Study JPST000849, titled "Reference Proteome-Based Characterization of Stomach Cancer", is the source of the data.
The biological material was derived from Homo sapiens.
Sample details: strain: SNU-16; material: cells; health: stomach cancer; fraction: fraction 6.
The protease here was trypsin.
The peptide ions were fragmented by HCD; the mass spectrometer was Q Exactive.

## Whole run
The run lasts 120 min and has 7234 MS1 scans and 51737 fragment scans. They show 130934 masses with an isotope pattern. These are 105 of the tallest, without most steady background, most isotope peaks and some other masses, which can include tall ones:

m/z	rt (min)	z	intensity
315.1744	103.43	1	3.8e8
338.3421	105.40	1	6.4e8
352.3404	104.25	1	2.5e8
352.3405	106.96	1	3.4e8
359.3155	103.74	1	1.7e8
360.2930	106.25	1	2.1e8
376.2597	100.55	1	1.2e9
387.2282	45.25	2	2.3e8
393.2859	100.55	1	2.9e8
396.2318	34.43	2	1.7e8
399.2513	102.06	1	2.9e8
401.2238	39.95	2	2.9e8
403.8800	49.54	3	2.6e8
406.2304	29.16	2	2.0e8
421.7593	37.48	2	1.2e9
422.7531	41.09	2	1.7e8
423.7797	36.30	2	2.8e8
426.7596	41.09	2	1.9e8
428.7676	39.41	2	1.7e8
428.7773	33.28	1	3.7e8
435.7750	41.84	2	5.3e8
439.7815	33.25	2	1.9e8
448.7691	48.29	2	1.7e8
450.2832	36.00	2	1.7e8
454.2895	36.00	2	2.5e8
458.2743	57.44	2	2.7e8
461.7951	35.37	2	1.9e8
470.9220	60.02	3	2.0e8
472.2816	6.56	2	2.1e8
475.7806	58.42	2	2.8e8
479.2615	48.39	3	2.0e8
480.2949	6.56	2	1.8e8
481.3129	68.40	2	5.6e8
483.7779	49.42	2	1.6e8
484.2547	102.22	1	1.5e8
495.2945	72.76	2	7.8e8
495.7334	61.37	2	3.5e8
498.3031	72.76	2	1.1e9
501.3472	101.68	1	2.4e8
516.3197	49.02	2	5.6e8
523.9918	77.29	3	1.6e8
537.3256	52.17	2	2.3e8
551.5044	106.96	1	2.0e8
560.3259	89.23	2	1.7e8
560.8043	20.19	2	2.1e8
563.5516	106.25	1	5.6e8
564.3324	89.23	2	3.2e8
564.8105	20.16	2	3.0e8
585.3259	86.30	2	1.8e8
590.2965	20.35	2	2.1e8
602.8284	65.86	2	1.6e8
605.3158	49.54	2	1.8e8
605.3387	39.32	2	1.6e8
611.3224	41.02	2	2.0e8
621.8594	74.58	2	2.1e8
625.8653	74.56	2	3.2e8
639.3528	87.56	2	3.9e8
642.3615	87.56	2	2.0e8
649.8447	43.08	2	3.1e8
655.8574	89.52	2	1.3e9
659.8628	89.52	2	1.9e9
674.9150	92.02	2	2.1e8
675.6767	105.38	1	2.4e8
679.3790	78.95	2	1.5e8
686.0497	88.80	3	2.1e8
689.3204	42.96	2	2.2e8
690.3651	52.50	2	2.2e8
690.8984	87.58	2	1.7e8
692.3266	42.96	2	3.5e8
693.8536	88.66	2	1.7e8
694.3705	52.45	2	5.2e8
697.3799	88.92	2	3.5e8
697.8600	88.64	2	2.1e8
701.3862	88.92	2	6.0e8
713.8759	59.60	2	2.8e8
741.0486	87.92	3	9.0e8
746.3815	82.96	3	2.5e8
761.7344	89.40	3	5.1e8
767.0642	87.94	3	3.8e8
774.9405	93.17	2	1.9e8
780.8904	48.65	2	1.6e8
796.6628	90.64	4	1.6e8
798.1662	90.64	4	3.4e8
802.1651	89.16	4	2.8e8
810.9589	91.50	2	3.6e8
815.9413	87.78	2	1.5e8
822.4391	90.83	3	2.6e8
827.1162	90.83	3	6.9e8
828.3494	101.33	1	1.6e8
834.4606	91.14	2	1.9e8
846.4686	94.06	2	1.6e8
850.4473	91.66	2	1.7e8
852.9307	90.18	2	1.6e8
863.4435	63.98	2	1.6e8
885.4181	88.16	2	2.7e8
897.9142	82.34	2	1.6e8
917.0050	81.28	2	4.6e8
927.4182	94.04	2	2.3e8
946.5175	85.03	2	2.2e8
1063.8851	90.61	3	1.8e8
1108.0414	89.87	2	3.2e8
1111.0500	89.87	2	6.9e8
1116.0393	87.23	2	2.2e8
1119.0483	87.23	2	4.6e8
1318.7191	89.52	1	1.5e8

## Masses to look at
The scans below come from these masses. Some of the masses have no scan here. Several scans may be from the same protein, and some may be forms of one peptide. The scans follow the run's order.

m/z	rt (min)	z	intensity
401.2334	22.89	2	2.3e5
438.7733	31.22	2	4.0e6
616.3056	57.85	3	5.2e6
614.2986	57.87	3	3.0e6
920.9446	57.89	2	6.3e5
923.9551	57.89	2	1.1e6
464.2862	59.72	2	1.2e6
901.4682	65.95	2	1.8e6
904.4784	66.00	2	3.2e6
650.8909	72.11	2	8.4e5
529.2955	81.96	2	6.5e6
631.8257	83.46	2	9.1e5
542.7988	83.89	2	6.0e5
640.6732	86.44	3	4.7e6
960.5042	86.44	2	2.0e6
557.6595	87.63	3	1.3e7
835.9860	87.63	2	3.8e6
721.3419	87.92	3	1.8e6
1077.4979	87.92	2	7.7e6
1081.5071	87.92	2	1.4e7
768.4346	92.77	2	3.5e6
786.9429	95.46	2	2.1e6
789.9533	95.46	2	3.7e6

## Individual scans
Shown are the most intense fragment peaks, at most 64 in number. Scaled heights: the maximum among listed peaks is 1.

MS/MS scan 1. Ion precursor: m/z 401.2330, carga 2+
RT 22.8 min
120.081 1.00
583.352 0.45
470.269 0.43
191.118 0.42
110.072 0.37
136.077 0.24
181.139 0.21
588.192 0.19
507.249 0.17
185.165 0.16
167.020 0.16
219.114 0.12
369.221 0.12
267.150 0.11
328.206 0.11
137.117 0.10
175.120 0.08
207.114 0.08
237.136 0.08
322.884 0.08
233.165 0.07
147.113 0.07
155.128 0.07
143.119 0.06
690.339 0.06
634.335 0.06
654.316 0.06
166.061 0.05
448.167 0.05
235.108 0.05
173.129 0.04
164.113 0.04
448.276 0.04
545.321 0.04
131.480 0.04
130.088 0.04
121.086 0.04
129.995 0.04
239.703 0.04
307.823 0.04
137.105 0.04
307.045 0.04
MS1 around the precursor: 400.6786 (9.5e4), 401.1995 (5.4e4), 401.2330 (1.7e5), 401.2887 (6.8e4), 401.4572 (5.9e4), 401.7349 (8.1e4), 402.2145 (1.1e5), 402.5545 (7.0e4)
Peak labels: 120.081: imm(F) | 121.086: imm(F) 13C | 164.113: y1-NH3+ | 181.139: y1+ | 191.118: a2+ | 219.114: b2+ | 369.221: y3+ | 470.269: y4+ | 583.352: y5+
Likeliest peptide: AFITSTR(+6.02)
Conf.: 95%
Not ruled out: none in contention

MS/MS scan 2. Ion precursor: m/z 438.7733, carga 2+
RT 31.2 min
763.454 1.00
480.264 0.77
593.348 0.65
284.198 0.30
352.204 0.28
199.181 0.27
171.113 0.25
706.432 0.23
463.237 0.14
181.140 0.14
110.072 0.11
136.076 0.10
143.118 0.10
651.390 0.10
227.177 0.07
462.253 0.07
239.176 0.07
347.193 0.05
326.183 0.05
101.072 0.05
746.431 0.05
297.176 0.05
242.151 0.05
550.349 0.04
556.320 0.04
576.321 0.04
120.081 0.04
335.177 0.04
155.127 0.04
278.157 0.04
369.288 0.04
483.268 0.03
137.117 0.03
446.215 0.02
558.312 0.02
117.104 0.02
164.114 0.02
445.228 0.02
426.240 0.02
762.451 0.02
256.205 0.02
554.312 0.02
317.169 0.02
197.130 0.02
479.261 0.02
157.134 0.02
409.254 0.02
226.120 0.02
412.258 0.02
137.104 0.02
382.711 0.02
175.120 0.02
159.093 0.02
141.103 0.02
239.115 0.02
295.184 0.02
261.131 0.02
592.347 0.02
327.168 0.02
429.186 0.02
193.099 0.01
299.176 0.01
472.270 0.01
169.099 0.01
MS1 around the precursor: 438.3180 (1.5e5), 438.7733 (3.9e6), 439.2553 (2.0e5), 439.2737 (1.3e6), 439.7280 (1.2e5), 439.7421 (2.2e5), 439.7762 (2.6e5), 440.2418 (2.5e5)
Peak labels: 101.072: imm(Q) | 143.118: a2+ | 164.114: y1-NH3+ | 171.113: b2+ | 181.140: y1+ | 199.181: LI-CO internal | 227.177: LI internal | 242.151: IQ internal | 256.205: a3+ | 278.157: y2-NH3+ | 284.198: b3+ | 295.184: y2+ | 297.176: y5++ | 335.177: y3-NH3+ | 352.204: y3+ | 412.258: GLIQ internal | 462.253: y4-H2O+ | 463.237: y4-NH3+ | 480.264: y4+ | 576.321: y5-NH3+ | 593.348: y5+ | 706.432: y6+ | 746.431: y7-NH3+ | 763.454: y7+
Likeliest peptide: IGLIQGNR(+6.02)
Conf.: 99%
Not ruled out: none in contention

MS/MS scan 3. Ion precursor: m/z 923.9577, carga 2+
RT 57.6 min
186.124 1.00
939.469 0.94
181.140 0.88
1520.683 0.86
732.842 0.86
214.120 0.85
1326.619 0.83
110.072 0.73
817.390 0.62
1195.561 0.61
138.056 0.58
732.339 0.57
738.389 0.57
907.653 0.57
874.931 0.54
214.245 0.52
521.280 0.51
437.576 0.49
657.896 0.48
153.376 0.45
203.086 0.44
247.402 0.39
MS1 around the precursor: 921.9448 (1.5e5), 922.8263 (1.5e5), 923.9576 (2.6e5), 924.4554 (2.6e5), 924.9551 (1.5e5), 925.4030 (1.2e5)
Peak labels: 110.072: imm(H) | 181.140: y1+ | 186.124: a2+ | 214.120: b2+ | 521.280: b5+ | 732.339: y13++ | 732.842: y13++ 13C | 738.389: y6+ | 817.390: y15++ | 939.469: y9+ | 1195.561: y11+ | 1326.619: y12+ | 1520.683: y14+
Likeliest peptide: NVLGHMQQGGSPTPFDR(+6.02)
Conf.: 99%
Not ruled out: none in contention

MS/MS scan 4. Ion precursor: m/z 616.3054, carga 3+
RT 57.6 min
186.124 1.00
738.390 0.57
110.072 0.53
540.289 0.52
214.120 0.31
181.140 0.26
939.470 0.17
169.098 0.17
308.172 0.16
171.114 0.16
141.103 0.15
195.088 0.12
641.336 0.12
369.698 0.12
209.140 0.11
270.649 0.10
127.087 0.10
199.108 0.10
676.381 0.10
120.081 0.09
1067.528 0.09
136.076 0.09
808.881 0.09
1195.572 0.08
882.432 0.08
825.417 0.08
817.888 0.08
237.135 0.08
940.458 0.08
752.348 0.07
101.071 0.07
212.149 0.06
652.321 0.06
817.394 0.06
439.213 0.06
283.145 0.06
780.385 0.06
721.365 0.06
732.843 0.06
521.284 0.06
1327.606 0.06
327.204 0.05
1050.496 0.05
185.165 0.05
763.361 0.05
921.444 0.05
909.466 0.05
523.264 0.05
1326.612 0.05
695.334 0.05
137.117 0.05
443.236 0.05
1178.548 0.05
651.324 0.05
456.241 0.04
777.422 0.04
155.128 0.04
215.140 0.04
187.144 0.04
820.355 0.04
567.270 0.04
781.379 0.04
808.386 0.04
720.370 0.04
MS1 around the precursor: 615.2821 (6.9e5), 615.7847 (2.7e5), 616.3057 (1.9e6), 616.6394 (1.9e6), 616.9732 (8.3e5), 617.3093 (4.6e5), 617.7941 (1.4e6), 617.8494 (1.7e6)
The same neutral mass as scan 3, at another charge and at about the same time. Shared peaks include that scan's b2+, b5+, y1+, y6+, y9+, y11+, y12+ and y15++.
Peak labels: 101.071: imm(Q) | 110.072: imm(H) | 120.081: imm(F) | 171.114: LG internal | 181.140: y1+ | 186.124: a2+ | 195.088: GH internal | 199.108: PT internal | 214.120: b2+ | 270.649: y4++ | 308.172: LGH internal | 327.204: b3+ | 369.698: y6++ | 439.213: LGHM internal | 443.236: y3+ | 521.284: b5+ | 523.264: y4-NH3+ | 540.289: y4+ | 641.336: y5+ | 652.321: b6+ | 721.365: y6-NH3+ | 738.390: y6+ | 752.348: y14-NH3++ | 763.361: b7-NH3+ | 780.385: b7+ | 808.386: y7-NH3+ | 808.881: y15-NH3++ | 817.394: y15++ | 817.888: y15++ 13C | 825.417: y7+ | 921.444: y9-H2O+ | 939.470: y9+ | 1050.496: y10-NH3+ | 1067.528: y10+ | 1178.548: y11-NH3+ | 1195.572: y11+ | 1326.612: y12+ | 1327.606: y12+ 13C
Likeliest peptide: NVLGHMQQGGSPTPFDR(+6.02)
Conf.: 99%
Not ruled out: none in contention

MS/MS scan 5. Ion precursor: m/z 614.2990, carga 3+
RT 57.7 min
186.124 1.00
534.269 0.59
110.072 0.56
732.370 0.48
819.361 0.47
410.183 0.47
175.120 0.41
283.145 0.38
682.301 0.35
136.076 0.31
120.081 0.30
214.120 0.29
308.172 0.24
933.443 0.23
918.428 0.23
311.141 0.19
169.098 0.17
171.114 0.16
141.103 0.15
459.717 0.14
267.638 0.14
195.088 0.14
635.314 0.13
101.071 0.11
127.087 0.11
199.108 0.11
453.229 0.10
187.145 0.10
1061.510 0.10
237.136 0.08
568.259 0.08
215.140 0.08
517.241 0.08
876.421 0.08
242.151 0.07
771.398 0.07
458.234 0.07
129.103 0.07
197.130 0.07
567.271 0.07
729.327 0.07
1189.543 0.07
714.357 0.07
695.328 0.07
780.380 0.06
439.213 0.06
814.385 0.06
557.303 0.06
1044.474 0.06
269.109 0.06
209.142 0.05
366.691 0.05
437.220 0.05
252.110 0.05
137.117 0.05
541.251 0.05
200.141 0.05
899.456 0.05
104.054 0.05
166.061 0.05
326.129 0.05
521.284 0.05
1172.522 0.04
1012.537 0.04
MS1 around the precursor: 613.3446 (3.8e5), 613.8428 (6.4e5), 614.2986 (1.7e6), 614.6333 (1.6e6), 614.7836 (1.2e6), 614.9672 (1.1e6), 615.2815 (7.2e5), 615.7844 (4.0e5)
Compared with scan 4, this peptide measures about 6.02 Da lighter. The peaks in common include scan 4's b2+, b5+ and b7+. Shifted by that mass, divided by the ion's charge: scan 4's y1+ to 175.120, y3+ to 437.220, y4+ to 534.269, y4++ to 267.638, y5+ to 635.314.
Peak labels: 101.071: imm(Q) | 104.054: imm(M) | 110.072: imm(H) | 120.081: imm(F) | 171.114: LG internal | 175.120: y1+ | 186.124: a2+ | 195.088: GH internal | 199.108: PT internal | 214.120: b2+ | 267.638: y4++ | 269.109: HM internal | 308.172: LGH internal | 326.129: GHM internal | 366.691: y6++ | 437.220: y3+ | 439.213: LGHM internal | 517.241: y4-NH3+ | 521.284: b5+ | 534.269: y4+ | 635.314: y5+ | 714.357: y6-H2O+ | 729.327: y13++ | 732.370: y6+ | 780.380: b7+ | 814.385: y15++ | 876.421: y8+ | 933.443: y9+ | 1044.474: y10-NH3+ | 1061.510: y10+ | 1172.522: y11-NH3+ | 1189.543: y11+
Likeliest peptide: NVLGHMQQGGSPTPFDR
Conf.: 99%
Not ruled out: none in contention
Another precursor seems to contribute: ITLQDVVSHSK, charge 2, m/z 613.84; its peaks: 215.140: b2+ | 458.234: y4+ | 557.303: y5+ | 771.398: y7+ | 899.456: y8+

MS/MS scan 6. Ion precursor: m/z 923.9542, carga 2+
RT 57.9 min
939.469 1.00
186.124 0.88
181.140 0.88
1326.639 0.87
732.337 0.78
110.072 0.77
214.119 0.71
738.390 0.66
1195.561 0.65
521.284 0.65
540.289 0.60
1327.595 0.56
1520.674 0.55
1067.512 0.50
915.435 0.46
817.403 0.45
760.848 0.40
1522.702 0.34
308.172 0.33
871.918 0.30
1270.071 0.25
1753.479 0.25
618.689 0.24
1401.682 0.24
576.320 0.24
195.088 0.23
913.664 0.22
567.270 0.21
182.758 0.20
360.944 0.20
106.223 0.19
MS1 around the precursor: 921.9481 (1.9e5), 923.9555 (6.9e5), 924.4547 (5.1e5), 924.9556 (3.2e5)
The same neutral mass as scan 4, in a different charge state and at about the same time. Recurring here: scan 4's y1+, y4+, y6+, y9+, y10+, y11+, y12+ and y15++.
Peak labels: 110.072: imm(H) | 181.140: y1+ | 186.124: a2+ | 195.088: GH internal | 214.119: b2+ | 308.172: LGH internal | 521.284: b5+ | 540.289: y4+ | 732.337: y13++ | 738.390: y6+ | 760.848: y14++ | 817.403: y15++ | 915.435: precursor-NH3++ | 939.469: y9+ | 1067.512: y10+ | 1195.561: y11+ | 1326.639: y12+ | 1520.674: y14+
Likeliest peptide: NVLGHMQQGGSPTPFDR(+6.02)
Conf.: 99%
Not ruled out: none in contention

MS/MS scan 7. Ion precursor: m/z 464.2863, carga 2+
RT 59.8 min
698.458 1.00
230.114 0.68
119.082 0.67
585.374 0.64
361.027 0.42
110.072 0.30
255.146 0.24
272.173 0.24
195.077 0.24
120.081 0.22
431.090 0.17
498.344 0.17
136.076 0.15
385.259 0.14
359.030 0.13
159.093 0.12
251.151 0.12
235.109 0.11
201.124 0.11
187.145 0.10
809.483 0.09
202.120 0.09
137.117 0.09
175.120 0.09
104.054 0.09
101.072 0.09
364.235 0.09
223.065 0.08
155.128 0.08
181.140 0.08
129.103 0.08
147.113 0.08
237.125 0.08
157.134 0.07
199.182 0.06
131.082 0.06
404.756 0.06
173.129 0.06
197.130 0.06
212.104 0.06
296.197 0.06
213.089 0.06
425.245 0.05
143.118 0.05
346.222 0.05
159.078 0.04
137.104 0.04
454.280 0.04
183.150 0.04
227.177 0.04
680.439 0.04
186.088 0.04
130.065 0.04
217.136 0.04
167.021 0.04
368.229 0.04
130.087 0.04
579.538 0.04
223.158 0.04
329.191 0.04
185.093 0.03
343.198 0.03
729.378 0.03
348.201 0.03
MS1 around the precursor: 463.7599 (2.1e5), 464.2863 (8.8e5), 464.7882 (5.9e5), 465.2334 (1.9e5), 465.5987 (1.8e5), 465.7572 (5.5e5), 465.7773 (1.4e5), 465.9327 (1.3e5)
Peak labels: 101.072: imm(Q) | 173.129: LS-CO internal | 175.120: y1+ | 199.182: LL-CO internal | 201.124: LS internal | 202.120: a2+ | 212.104: b2-H2O+ | 213.089: b2-NH3+ | 227.177: LL internal | 230.114: b2+ | 255.146: y2-NH3+ | 272.173: y2+ | 343.198: b3+ | 368.229: y3-NH3+ | 385.259: y3+ | 404.756: y7-H2O++ | 498.344: y4+ | 585.374: y5+ | 698.458: y6+ | 809.483: y7-NH3+
Likeliest peptide: TQLSLLPR
Conf.: 99%
Not ruled out: none in contention

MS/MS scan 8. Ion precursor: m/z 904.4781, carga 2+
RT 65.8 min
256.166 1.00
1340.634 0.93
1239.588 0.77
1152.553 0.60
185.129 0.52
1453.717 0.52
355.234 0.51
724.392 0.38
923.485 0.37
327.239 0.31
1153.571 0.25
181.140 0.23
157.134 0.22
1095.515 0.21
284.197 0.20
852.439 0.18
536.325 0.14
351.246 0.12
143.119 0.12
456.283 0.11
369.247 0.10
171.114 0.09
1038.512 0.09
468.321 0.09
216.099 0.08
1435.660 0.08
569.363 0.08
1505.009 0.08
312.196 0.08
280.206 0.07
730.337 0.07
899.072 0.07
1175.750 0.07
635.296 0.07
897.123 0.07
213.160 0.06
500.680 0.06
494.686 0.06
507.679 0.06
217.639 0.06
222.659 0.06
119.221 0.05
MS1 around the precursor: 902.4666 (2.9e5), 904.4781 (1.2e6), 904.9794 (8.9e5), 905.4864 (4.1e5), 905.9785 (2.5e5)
Peak labels: 143.119: AV-CO internal | 157.134: a2+ | 171.114: AV internal | 181.140: y1+ | 185.129: b2+ | 213.160: VL internal | 256.166: b3+ | 280.206: y2+ | 284.197: IAV internal | 327.239: a4+ | 351.246: y3+ | 355.234: b4+ | 468.321: b5+ | 536.325: y5+ | 569.363: b6+ | 724.392: y7+ | 852.439: y8+ | 923.485: y9+ | 1038.512: y10+ | 1152.553: y12+ | 1239.588: y13+ | 1340.634: y14+ | 1453.717: y15+
Likeliest peptide: AIAVLTSGGDAQGMNAAVR(+6.02)
Conf.: 99%
Not ruled out: none in contention

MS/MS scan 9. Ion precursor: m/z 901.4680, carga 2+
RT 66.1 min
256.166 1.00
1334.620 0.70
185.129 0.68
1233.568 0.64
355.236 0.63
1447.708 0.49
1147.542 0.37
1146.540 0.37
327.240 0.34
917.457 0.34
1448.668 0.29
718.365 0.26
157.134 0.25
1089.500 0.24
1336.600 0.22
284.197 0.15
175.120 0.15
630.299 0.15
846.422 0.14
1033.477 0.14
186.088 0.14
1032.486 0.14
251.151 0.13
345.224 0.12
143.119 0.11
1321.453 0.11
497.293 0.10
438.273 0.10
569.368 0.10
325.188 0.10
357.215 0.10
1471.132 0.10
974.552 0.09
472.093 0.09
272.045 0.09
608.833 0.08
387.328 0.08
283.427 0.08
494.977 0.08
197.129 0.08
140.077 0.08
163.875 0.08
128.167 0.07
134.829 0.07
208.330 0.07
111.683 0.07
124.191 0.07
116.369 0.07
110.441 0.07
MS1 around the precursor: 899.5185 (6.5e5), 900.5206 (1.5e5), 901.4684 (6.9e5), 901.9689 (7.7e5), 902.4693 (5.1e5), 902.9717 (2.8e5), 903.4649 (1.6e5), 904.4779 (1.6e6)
Compared with scan 8, the neutral mass is about 6.02 Da lighter. Shared peaks include that scan's b2+, b3+, b4+ and b6+. Shifted by that mass: scan 8's y1+ to 175.120, y3+ to 345.224, y7+ to 718.365, y8+ to 846.422, y9+ to 917.457.
Peak labels: 157.134: a2+ | 175.120: y1+ | 185.129: b2+ | 186.088: QG internal | 256.166: b3+ | 284.197: IAV internal | 327.240: a4+ | 345.224: y3+ | 355.236: b4+ | 569.368: b6+ | 718.365: y7+ | 846.422: y8+ | 917.457: y9+ | 1032.486: y10+ | 1089.500: y11+ | 1146.540: y12+ | 1147.542: y12+ 13C | 1233.568: y13+ | 1334.620: y14+ | 1447.708: y15+
Likeliest peptide: AIAVLTSGGDAQGMNAAVR
Conf.: 99%
Not ruled out: none in contention

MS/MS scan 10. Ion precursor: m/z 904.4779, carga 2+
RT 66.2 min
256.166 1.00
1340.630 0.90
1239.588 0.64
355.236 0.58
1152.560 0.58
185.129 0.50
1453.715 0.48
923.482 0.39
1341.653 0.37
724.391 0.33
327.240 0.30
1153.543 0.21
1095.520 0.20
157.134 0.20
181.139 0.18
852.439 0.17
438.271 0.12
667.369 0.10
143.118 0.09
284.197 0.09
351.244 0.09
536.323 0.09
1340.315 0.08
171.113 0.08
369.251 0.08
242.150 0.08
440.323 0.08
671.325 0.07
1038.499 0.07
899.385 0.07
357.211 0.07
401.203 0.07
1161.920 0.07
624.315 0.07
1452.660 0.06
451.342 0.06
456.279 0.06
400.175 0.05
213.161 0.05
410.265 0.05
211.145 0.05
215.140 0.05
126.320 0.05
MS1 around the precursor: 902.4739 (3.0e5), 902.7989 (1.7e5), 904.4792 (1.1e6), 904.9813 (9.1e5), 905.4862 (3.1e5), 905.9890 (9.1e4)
The same precursor as scan 8 and at about the same time. The peaks in common include that scan's y7+, y8+, y9+, y10+, y12+, y13+, y14+ and y15+.
Peak labels: 143.118: AV-CO internal | 157.134: a2+ | 171.113: AV internal | 181.139: y1+ | 185.129: b2+ | 213.161: VL internal | 215.140: LT internal | 242.150: AAV internal | 256.166: b3+ | 284.197: IAV internal | 327.240: a4+ | 351.244: y3+ | 355.236: b4+ | 536.323: y5+ | 667.369: y6+ | 724.391: y7+ | 852.439: y8+ | 923.482: y9+ | 1038.499: y10+ | 1095.520: y11+ | 1152.560: y12+ | 1239.588: y13+ | 1340.630: y14+ | 1453.715: y15+
Likeliest peptide: AIAVLTSGGDAQGMNAAVR(+6.02)
Conf.: 99%
Not ruled out: none in contention

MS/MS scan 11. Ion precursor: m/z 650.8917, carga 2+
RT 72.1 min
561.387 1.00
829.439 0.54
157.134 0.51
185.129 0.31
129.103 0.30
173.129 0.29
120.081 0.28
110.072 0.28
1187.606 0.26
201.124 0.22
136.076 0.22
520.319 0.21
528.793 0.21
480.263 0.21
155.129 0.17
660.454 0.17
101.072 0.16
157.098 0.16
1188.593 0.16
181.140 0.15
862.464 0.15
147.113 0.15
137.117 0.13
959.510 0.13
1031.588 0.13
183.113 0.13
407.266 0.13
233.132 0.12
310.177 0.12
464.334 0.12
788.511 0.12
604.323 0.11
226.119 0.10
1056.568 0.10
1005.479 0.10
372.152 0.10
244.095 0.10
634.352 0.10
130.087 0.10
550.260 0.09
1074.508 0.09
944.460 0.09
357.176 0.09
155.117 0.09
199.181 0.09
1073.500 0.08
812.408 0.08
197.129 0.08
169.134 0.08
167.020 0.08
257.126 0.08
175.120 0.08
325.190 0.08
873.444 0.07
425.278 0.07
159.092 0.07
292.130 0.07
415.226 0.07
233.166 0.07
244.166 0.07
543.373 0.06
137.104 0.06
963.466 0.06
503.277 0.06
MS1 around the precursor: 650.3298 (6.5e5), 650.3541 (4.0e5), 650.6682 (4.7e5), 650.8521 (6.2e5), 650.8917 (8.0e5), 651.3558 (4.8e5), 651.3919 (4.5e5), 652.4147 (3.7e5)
Peak labels: 101.072: imm(Q) | 129.103: a2+ | 137.117: y1-H2O+ | 155.129: y1+ | 157.098: b2+ | 325.190: QVP internal | 357.176: LDQ internal | 372.152: DQQ internal | 407.266: VPPL internal | 464.334: y4+ | 561.387: y5+ | 660.454: y6+ | 788.511: y7+
Likeliest peptide: GVLDQQVPPLVK(+8.01)
Conf.: 99%
Not ruled out: none in contention

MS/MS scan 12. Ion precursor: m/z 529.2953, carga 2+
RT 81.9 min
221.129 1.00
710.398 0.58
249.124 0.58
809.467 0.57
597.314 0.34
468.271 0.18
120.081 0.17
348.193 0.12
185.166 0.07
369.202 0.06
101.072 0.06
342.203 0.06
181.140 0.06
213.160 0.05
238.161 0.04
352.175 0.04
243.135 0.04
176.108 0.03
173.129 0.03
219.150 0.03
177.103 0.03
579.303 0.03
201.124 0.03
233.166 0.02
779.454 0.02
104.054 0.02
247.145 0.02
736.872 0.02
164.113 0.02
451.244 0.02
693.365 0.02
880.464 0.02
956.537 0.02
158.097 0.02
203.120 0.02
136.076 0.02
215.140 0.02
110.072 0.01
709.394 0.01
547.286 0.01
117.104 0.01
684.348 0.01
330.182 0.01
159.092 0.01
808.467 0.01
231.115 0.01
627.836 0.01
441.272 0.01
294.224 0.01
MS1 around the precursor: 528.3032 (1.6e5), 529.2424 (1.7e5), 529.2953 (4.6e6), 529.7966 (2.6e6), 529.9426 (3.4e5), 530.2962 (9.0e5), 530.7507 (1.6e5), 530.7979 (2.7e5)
Peak labels: 104.054: imm(M) | 120.081: imm(F) | 164.113: y1-NH3+ | 181.140: y1+ | 185.166: VL-CO internal | 213.160: VL internal | 215.140: LE-CO internal | 219.150: FV-CO internal | 221.129: a2+ | 231.115: b2-H2O+ | 238.161: y2+ | 243.135: LE internal | 247.145: FV internal | 249.124: b2+ | 330.182: b3-H2O+ | 342.203: VLE internal | 348.193: b3+ | 352.175: y3-NH3+ | 369.202: y3+ | 441.272: VLEV internal | 451.244: y4-NH3+ | 468.271: y4+ | 579.303: y5-H2O+ | 597.314: y5+ | 693.365: y6-NH3+ | 710.398: y6+ | 809.467: y7+ | 956.537: y8+
Likeliest peptide: TFVLEVMGR(+6.02)
Conf.: 99%
Not ruled out: none in contention

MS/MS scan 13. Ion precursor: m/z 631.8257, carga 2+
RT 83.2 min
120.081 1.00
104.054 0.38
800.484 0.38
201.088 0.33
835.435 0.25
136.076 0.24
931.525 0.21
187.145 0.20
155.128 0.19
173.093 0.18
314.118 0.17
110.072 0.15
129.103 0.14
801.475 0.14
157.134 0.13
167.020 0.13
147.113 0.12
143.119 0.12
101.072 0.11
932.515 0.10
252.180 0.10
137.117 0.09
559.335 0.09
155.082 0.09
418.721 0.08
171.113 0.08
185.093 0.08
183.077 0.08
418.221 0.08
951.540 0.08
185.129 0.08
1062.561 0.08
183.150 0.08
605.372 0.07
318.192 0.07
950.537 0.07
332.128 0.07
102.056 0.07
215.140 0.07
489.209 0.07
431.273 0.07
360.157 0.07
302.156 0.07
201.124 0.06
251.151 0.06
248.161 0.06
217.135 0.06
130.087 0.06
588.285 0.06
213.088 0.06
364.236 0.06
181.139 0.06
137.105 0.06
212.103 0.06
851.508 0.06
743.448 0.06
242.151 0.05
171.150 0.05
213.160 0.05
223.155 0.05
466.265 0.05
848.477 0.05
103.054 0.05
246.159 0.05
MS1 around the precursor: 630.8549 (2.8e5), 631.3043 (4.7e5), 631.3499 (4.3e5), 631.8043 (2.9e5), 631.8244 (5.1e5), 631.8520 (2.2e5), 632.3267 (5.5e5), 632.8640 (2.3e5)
Peak labels: 101.072: imm(Q) | 102.056: a1+ | 104.054: imm(M) | 136.076: imm(Y) | 137.117: y1-H2O+ | 155.128: y1+ | 173.093: a2+ | 183.077: b2-H2O+ | 201.088: b2+ | 242.151: GLA internal | 302.156: MGL internal | 314.118: b3-H2O+ | 318.192: y2+ | 332.128: b3+ | 431.273: y3+ | 466.265: y8++ | 559.335: y4+ | 743.448: y6+ | 800.484: y7+ | 931.525: y8+ | 1062.561: y9+
Likeliest peptide: EAMMGLAQLYK(+8.01)
Conf.: 80%
Not ruled out: EAMMGLAQIYK(+8.01) - 20%

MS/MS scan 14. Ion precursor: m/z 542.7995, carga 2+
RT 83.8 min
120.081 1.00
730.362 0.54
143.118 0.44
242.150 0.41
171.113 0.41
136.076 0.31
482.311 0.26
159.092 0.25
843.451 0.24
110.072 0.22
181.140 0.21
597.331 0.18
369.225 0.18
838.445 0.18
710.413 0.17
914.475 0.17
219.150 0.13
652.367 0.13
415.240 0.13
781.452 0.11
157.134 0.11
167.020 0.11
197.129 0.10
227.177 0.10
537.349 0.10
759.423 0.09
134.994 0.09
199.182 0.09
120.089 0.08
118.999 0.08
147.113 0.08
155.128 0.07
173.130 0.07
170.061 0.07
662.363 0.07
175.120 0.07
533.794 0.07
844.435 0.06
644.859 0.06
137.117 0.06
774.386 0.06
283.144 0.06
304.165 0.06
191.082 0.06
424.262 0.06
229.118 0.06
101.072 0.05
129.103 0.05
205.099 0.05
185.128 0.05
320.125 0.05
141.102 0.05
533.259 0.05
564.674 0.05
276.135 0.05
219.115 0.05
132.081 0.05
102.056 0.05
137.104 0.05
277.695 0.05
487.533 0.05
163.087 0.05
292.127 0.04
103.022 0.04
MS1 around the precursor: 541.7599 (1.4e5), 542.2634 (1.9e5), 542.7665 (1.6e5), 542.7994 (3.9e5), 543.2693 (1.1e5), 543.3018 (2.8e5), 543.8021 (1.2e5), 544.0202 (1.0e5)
Peak labels: 102.056: imm(E) | 136.076: imm(Y) | 143.118: a2+ | 159.092: imm(W) | 171.113: b2+ | 181.140: y1+ | 242.150: b3+ | 415.240: y3+ | 533.794: precursor-H2O++ | 730.362: y5+ | 843.451: y6+
Likeliest peptide: GLALWEAYR(+6.02)
Conf.: 99%
Not ruled out: none in contention

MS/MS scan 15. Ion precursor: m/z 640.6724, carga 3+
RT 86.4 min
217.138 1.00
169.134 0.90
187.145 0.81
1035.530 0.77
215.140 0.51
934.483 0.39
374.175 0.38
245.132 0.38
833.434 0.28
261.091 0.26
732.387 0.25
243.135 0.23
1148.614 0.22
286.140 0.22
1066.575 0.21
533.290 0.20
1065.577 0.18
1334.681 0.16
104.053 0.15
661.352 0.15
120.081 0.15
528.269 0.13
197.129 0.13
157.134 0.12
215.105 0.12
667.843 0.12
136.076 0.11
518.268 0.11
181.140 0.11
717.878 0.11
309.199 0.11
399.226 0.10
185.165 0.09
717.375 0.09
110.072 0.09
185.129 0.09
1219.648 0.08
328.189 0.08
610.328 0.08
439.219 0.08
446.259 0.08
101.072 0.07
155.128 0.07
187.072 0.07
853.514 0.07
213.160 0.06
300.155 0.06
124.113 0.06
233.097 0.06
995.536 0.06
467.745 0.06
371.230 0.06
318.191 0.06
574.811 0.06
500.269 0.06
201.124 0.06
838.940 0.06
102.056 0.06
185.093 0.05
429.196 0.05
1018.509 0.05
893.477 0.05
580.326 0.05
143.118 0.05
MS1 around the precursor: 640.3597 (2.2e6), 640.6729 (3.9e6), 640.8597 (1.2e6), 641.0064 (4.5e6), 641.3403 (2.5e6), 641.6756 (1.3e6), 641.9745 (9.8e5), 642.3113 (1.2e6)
Peak labels: 101.072: imm(Q) | 102.056: imm(E) | 104.053: imm(M) | 110.072: imm(H) | 157.134: AI-CO internal | 181.140: y1+ | 185.129: AI internal | 185.165: IV-CO internal | 187.072: DA internal | 187.145: IT-CO internal | 197.129: IT-H2O internal | 213.160: IV internal | 215.105: VD internal | 215.140: IT internal | 217.138: a2+ | 233.097: ME-CO internal | 243.135: EI internal | 245.132: b2+ | 261.091: ME internal | 286.140: VDA internal | 300.155: DAI internal | 309.199: y2+ | 328.189: IVD internal | 374.175: b3+ | 399.226: IVDA internal | 446.259: y3+ | 467.745: y8++ | 518.268: y9++ | 533.290: y4+ | 574.811: y10++ | 610.328: y11++ | 661.352: y5+ | 667.843: y12++ | 717.375: y13++ | 717.878: y13++ 13C | 732.387: y6+ | 833.434: y7+ | 934.483: y8+ | 1018.509: y9-NH3+ | 1035.530: y9+ | 1148.614: y10+ | 1219.648: y11+ | 1334.681: y12+
Likeliest peptide: IMEIVDAITTTAQSHQR(+6.02)
Conf.: 99%
Not ruled out: none in contention

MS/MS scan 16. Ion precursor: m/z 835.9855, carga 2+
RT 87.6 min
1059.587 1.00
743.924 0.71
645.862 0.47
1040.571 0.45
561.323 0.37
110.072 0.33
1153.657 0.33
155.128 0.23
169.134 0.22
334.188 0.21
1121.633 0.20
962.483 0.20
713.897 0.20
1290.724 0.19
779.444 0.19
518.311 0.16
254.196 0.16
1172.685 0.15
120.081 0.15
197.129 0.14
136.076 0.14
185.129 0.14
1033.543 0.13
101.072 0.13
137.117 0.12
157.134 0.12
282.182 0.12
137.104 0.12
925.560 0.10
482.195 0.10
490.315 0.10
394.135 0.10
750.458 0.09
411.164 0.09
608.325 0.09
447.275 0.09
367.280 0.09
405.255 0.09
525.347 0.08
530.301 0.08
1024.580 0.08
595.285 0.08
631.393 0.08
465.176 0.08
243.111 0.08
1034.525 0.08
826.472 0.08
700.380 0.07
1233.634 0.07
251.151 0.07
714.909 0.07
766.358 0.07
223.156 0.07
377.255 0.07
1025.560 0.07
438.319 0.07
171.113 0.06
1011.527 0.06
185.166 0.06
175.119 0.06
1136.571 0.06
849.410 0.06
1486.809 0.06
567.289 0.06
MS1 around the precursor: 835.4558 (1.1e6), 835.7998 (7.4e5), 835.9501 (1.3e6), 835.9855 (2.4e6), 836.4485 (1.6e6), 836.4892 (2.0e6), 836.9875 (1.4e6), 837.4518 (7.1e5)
Peak labels: 110.072: imm(H) | 137.117: y1-H2O+ | 155.128: y1+ | 157.134: a2+ | 169.134: PV-CO internal | 185.129: b2+ | 197.129: PV internal | 223.156: HI-CO internal | 251.151: HI internal | 254.196: y2+ | 282.182: b3+ | 334.188: PVH internal | 367.280: y3+ | 438.319: y4+ | 447.275: PVHI internal | 490.315: a5+ | 518.311: b5+ | 525.347: y5+ | 608.325: b12-H2O++ | 631.393: b6+ | 645.862: y12++ | 700.380: b14-H2O++ | 743.924: y14++ | 779.444: y15++ | 925.560: y9+ | 962.483: b9+ | 1033.543: b10+ | 1040.571: y10+ | 1153.657: y11+ | 1233.634: b12+ | 1290.724: y12+
Likeliest peptide: IAPVHIDSEAISALVK(+8.01)
Conf.: 99%
Not ruled out: none in contention

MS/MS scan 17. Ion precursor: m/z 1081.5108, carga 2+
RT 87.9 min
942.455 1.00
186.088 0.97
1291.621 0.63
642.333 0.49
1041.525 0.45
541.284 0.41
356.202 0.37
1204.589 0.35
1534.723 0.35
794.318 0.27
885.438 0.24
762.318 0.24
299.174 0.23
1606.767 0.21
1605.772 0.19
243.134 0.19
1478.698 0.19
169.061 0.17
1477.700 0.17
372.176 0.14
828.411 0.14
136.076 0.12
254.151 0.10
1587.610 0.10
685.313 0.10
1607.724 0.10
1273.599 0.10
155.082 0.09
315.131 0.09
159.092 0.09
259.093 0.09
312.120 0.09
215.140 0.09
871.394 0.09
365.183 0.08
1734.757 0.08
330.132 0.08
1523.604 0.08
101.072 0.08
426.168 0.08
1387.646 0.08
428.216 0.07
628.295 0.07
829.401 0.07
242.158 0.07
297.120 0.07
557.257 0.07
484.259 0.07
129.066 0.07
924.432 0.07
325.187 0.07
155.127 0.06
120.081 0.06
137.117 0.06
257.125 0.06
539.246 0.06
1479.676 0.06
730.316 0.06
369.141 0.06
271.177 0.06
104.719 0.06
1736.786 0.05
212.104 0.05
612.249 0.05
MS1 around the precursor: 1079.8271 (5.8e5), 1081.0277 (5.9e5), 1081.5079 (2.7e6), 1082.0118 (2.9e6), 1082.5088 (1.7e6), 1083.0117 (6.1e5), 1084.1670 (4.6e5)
Peak labels: 101.072: imm(Q) | 129.066: AG internal | 136.076: imm(Y) | 137.117: y1-H2O+ | 155.127: y1+ | 159.092: imm(W) | 169.061: b2-NH3+ | 186.088: b2+ | 215.140: IE-CO internal | 242.158: y2+ | 243.134: IE internal | 259.093: EE internal | 271.177: a3+ | 299.174: b3+ | 312.120: EEA-H2O internal | 330.132: EEA internal | 356.202: y4+ | 372.176: IEE internal | 428.216: b4+ | 484.259: y5+ | 539.246: b5-H2O+ | 541.284: y6+ | 557.257: b5+ | 628.295: b6+ | 642.333: y7+ | 685.313: b7+ | 828.411: y8+ | 871.394: b8+ | 885.438: y9+ | 942.455: y10+ | 1041.525: y11+ | 1204.589: y12+ | 1273.599: y13-H2O+ | 1291.621: y13+ | 1477.700: y14+ | 1478.698: y14+ 13C | 1534.723: y15+ | 1605.772: y16+ | 1606.767: y16+ 13C
Likeliest peptide: GQIEEAGWSYVGGWTGQGGSK(+8.01)
Conf.: 99%
Not ruled out: none in contention

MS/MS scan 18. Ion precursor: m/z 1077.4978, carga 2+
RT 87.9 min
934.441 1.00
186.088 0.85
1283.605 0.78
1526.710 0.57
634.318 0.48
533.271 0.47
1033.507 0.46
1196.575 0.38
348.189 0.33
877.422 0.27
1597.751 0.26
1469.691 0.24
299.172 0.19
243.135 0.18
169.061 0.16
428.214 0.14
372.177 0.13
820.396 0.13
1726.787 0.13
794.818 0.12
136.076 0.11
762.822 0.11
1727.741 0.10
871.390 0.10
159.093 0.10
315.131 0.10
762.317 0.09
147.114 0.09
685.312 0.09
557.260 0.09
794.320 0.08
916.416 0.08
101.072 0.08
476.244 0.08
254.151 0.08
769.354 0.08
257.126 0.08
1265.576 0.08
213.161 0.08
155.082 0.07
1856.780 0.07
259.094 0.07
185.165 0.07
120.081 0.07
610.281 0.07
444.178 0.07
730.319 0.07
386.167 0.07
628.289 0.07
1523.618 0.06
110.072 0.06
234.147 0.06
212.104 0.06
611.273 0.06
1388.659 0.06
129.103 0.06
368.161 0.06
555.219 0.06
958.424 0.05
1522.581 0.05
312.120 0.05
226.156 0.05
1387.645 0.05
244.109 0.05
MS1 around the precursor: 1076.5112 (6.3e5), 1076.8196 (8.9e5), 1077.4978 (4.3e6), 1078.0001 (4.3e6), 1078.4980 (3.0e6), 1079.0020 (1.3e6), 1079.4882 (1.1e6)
Relative to scan 17, this peptide measures about 8.03 Da lighter. Recurring here: that scan's b2+, b3+, b4+, b5+, b6+, b7+ and b8+. Shifted by that mass: scan 17's y5+ to 476.244, y6+ to 533.271, y7+ to 634.318, y8+ to 820.396, y9+ to 877.422.
Peak labels: 101.072: imm(Q) | 129.103: y1-H2O+ | 136.076: imm(Y) | 147.114: y1+ | 159.093: imm(W) | 169.061: b2-NH3+ | 186.088: b2+ | 234.147: y2+ | 243.135: IE internal | 244.109: GW internal | 259.094: EE internal | 299.172: b3+ | 348.189: y4+ | 372.177: IEE internal | 428.214: b4+ | 476.244: y5+ | 533.271: y6+ | 557.260: b5+ | 610.281: b6-H2O+ | 611.273: b6-NH3+ | 628.289: b6+ | 634.318: y7+ | 685.312: b7+ | 820.396: y8+ | 871.390: b8+ | 877.422: y9+ | 916.416: y10-H2O+ | 934.441: y10+ | 958.424: b9+ | 1033.507: y11+ | 1196.575: y12+ | 1283.605: y13+ | 1469.691: y14+ | 1526.710: y15+ | 1597.751: y16+ | 1726.787: y17+
Likeliest peptide: GQIEEAGWSYVGGWTGQGGSK
Conf.: 99%
Not ruled out: none in contention

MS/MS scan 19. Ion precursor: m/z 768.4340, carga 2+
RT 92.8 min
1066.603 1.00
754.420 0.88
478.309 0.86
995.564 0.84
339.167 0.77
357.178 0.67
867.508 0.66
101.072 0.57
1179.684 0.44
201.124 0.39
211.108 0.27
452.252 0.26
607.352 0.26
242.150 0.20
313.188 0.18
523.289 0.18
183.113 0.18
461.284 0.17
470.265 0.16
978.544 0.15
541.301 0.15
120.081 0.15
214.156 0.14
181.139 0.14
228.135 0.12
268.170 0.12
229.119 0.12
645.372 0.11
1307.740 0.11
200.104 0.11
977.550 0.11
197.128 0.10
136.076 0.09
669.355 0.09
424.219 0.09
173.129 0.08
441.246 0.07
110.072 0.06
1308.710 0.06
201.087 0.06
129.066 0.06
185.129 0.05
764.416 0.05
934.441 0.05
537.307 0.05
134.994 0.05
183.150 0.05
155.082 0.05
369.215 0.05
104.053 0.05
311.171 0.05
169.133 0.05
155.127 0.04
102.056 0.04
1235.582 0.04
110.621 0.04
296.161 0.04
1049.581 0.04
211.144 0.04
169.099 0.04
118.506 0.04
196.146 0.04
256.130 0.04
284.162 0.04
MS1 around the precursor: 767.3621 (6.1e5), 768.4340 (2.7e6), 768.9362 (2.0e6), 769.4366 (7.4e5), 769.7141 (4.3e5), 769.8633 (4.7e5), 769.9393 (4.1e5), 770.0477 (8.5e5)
Peak labels: 101.072: imm(Q) | 102.056: a1+ | 120.081: imm(F) | 181.139: y1+ | 183.150: PL-CO internal | 185.129: LA internal | 200.104: AQ internal | 201.124: a2+ | 211.108: b2-H2O+ | 211.144: PL internal | 214.156: QL-CO internal | 228.135: VQ internal | 229.119: b2+ | 242.150: QL internal | 268.170: y2+ | 313.188: QLA internal | 339.167: b3-H2O+ | 357.178: b3+ | 441.246: QLAQ internal | 452.252: b4-H2O+ | 461.284: y4-NH3+ | 470.265: b4+ | 478.309: y4+ | 523.289: b5-H2O+ | 541.301: b5+ | 607.352: y5+ | 645.372: y11-H2O++ | 669.355: b6+ | 754.420: y6+ | 867.508: y7+ | 977.550: y8-H2O+ | 978.544: y8-NH3+ | 995.564: y8+ | 1049.581: y9-NH3+ | 1066.603: y9+ | 1179.684: y10+ | 1307.740: y11+
Likeliest peptide: EVQLAQIFEPLSR(+6.02)
Conf.: 99%
Not ruled out: none in contention

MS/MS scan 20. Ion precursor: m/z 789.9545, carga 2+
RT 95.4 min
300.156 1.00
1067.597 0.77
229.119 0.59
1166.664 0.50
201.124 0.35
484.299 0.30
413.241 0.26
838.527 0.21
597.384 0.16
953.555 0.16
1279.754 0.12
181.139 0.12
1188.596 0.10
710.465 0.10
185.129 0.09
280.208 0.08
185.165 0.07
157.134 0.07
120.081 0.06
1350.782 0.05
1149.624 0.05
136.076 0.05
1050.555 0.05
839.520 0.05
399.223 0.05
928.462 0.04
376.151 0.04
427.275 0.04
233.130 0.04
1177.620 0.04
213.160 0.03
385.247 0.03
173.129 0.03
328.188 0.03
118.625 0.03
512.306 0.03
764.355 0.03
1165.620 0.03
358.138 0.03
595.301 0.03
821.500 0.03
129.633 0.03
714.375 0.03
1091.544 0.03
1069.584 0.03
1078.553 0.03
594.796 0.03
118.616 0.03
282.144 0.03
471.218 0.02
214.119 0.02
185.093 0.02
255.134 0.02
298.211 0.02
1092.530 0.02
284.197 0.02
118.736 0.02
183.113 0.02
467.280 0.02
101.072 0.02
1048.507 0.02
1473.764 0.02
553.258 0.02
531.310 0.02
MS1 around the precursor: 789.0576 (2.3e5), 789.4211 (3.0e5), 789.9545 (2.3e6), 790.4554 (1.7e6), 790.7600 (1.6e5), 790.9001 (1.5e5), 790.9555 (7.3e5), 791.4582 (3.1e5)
Peak labels: 101.072: imm(Q) | 120.081: imm(F) | 157.134: LA-CO internal | 181.139: y1+ | 185.129: LA internal | 185.165: LV-CO internal | 201.124: a2+ | 213.160: LV internal | 214.119: VN internal | 229.119: b2+ | 280.208: y2+ | 282.144: b3-H2O+ | 284.197: ALV internal | 298.211: LAL internal | 300.156: b3+ | 358.138: NDQ internal | 385.247: a4+ | 413.241: b4+ | 427.275: y3+ | 471.218: NDQL internal | 484.299: y4+ | 512.306: b5+ | 597.384: y5+ | 710.465: y6+ | 821.500: y7-NH3+ | 838.527: y7+ | 953.555: y8+ | 1067.597: y9+ | 1166.664: y10+ | 1279.754: y11+ | 1350.782: y12+
Likeliest peptide: DLALVNDQLLGFVR(+6.02)
Conf.: 99%
Not ruled out: none in contention

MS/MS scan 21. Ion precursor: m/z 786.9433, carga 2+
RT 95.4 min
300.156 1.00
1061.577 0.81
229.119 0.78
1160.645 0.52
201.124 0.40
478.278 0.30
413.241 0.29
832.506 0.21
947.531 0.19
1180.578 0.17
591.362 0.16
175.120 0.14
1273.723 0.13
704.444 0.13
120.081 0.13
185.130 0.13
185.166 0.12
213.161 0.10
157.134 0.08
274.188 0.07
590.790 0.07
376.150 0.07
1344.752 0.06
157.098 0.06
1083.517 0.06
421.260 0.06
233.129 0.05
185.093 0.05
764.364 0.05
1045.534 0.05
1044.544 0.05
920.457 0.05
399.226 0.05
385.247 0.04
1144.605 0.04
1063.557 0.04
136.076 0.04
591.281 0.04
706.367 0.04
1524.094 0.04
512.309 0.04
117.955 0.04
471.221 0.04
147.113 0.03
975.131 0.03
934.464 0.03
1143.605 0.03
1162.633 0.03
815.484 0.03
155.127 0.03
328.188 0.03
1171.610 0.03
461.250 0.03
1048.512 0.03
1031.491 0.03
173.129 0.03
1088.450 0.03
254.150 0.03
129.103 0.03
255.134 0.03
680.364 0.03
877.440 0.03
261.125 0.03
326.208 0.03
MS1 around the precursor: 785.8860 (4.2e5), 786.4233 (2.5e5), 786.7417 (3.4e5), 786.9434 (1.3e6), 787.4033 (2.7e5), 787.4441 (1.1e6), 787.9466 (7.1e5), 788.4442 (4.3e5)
Compared with scan 20, this peptide measures about 6.02 Da lighter. Recurring here: that scan's b2+, b3+, b4+ and b5+. Shifted by that mass: that scan's y1+ to 175.120, y2+ to 274.188, y3+ to 421.260, y4+ to 478.278, y5+ to 591.362.
Peak labels: 120.081: imm(F) | 157.134: LA-CO internal | 175.120: y1+ | 185.130: LA internal | 185.166: LV-CO internal | 201.124: a2+ | 213.161: LV internal | 229.119: b2+ | 274.188: y2+ | 300.156: b3+ | 385.247: a4+ | 413.241: b4+ | 421.260: y3+ | 461.250: y4-NH3+ | 471.221: NDQL internal | 478.278: y4+ | 512.309: b5+ | 591.362: y5+ | 704.444: y6+ | 815.484: y7-NH3+ | 832.506: y7+ | 947.531: y8+ | 1044.544: y9-NH3+ | 1061.577: y9+ | 1160.645: y10+ | 1273.723: y11+
Likeliest peptide: DLALVNDQLLGFVR
Conf.: 99%
Not ruled out: none in contention

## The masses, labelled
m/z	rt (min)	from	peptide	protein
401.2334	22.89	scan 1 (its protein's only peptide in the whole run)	AFITSTR(+6.02)	STX6 (rests on one peptide)
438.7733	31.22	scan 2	IGLIQGNR(+6.02)	PFKM
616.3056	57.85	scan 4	NVLGHMQQGGSPTPFDR(+6.02)	PFKM
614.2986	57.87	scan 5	NVLGHMQQGGSPTPFDR	PFKM
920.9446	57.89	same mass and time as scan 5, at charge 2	NVLGHMQQGGSPTPFDR	PFKM
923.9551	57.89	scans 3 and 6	NVLGHMQQGGSPTPFDR(+6.02)	PFKM
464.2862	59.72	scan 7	TQLSLLPR	SART3
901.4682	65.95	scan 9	AIAVLTSGGDAQGMNAAVR	PFKM
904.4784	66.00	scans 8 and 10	AIAVLTSGGDAQGMNAAVR(+6.02)	PFKM
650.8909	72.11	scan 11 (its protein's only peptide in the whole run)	GVLDQQVPPLVK(+8.01)	HFE (rests on one peptide)
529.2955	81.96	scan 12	TFVLEVMGR(+6.02)	PFKM (or a close relative)
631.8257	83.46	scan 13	EAMMGLAQLYK(+8.01) (I or L uncertain)	PDS5A (or a close relative)
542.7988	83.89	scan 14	GLALWEAYR(+6.02)	SART3
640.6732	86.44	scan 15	IMEIVDAITTTAQSHQR(+6.02)	PFKM
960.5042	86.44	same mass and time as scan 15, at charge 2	IMEIVDAITTTAQSHQR(+6.02)	PFKM
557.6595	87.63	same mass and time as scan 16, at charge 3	IAPVHIDSEAISALVK(+8.01)	PDS5A
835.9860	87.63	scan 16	IAPVHIDSEAISALVK(+8.01)	PDS5A
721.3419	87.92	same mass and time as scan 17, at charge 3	GQIEEAGWSYVGGWTGQGGSK(+8.01)	PFKM
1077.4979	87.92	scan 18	GQIEEAGWSYVGGWTGQGGSK	PFKM
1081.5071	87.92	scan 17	GQIEEAGWSYVGGWTGQGGSK(+8.01)	PFKM
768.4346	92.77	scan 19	EVQLAQIFEPLSR(+6.02)	PDS5A
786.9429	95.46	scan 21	DLALVNDQLLGFVR	PDS5A
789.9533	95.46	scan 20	DLALVNDQLLGFVR(+6.02)	PDS5A

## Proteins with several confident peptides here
- Scans 2, 3, 4, 5, 6, 8, 9, 10, 12, 15, 17 and 18: 6 peptides of ATP-dependent 6-phosphofructokinase, muscle type (PFKM, P08237). These scans cover residues 17-35, 185-210, 425-432, 446-466 and 657-673 of its 780 residues. 1 of the peptides could also come from a close relative.
- Scans 7 and 14: 2 peptides of Spliceosome associated factor 3, U4/U6 recycling protein (SART3, Q15020). These scans cover residues 224-232 and 911-918 of its 963 residues.
- Scans 13, 16, 19, 20 and 21: 4 peptides of Sister chromatid cohesion protein PDS5 homolog A (PDS5A, Q29RF7). These scans cover residues 391-404, 417-427, 618-633 and 751-763 of its 1337 residues. 1 of the peptides could also come from a close relative.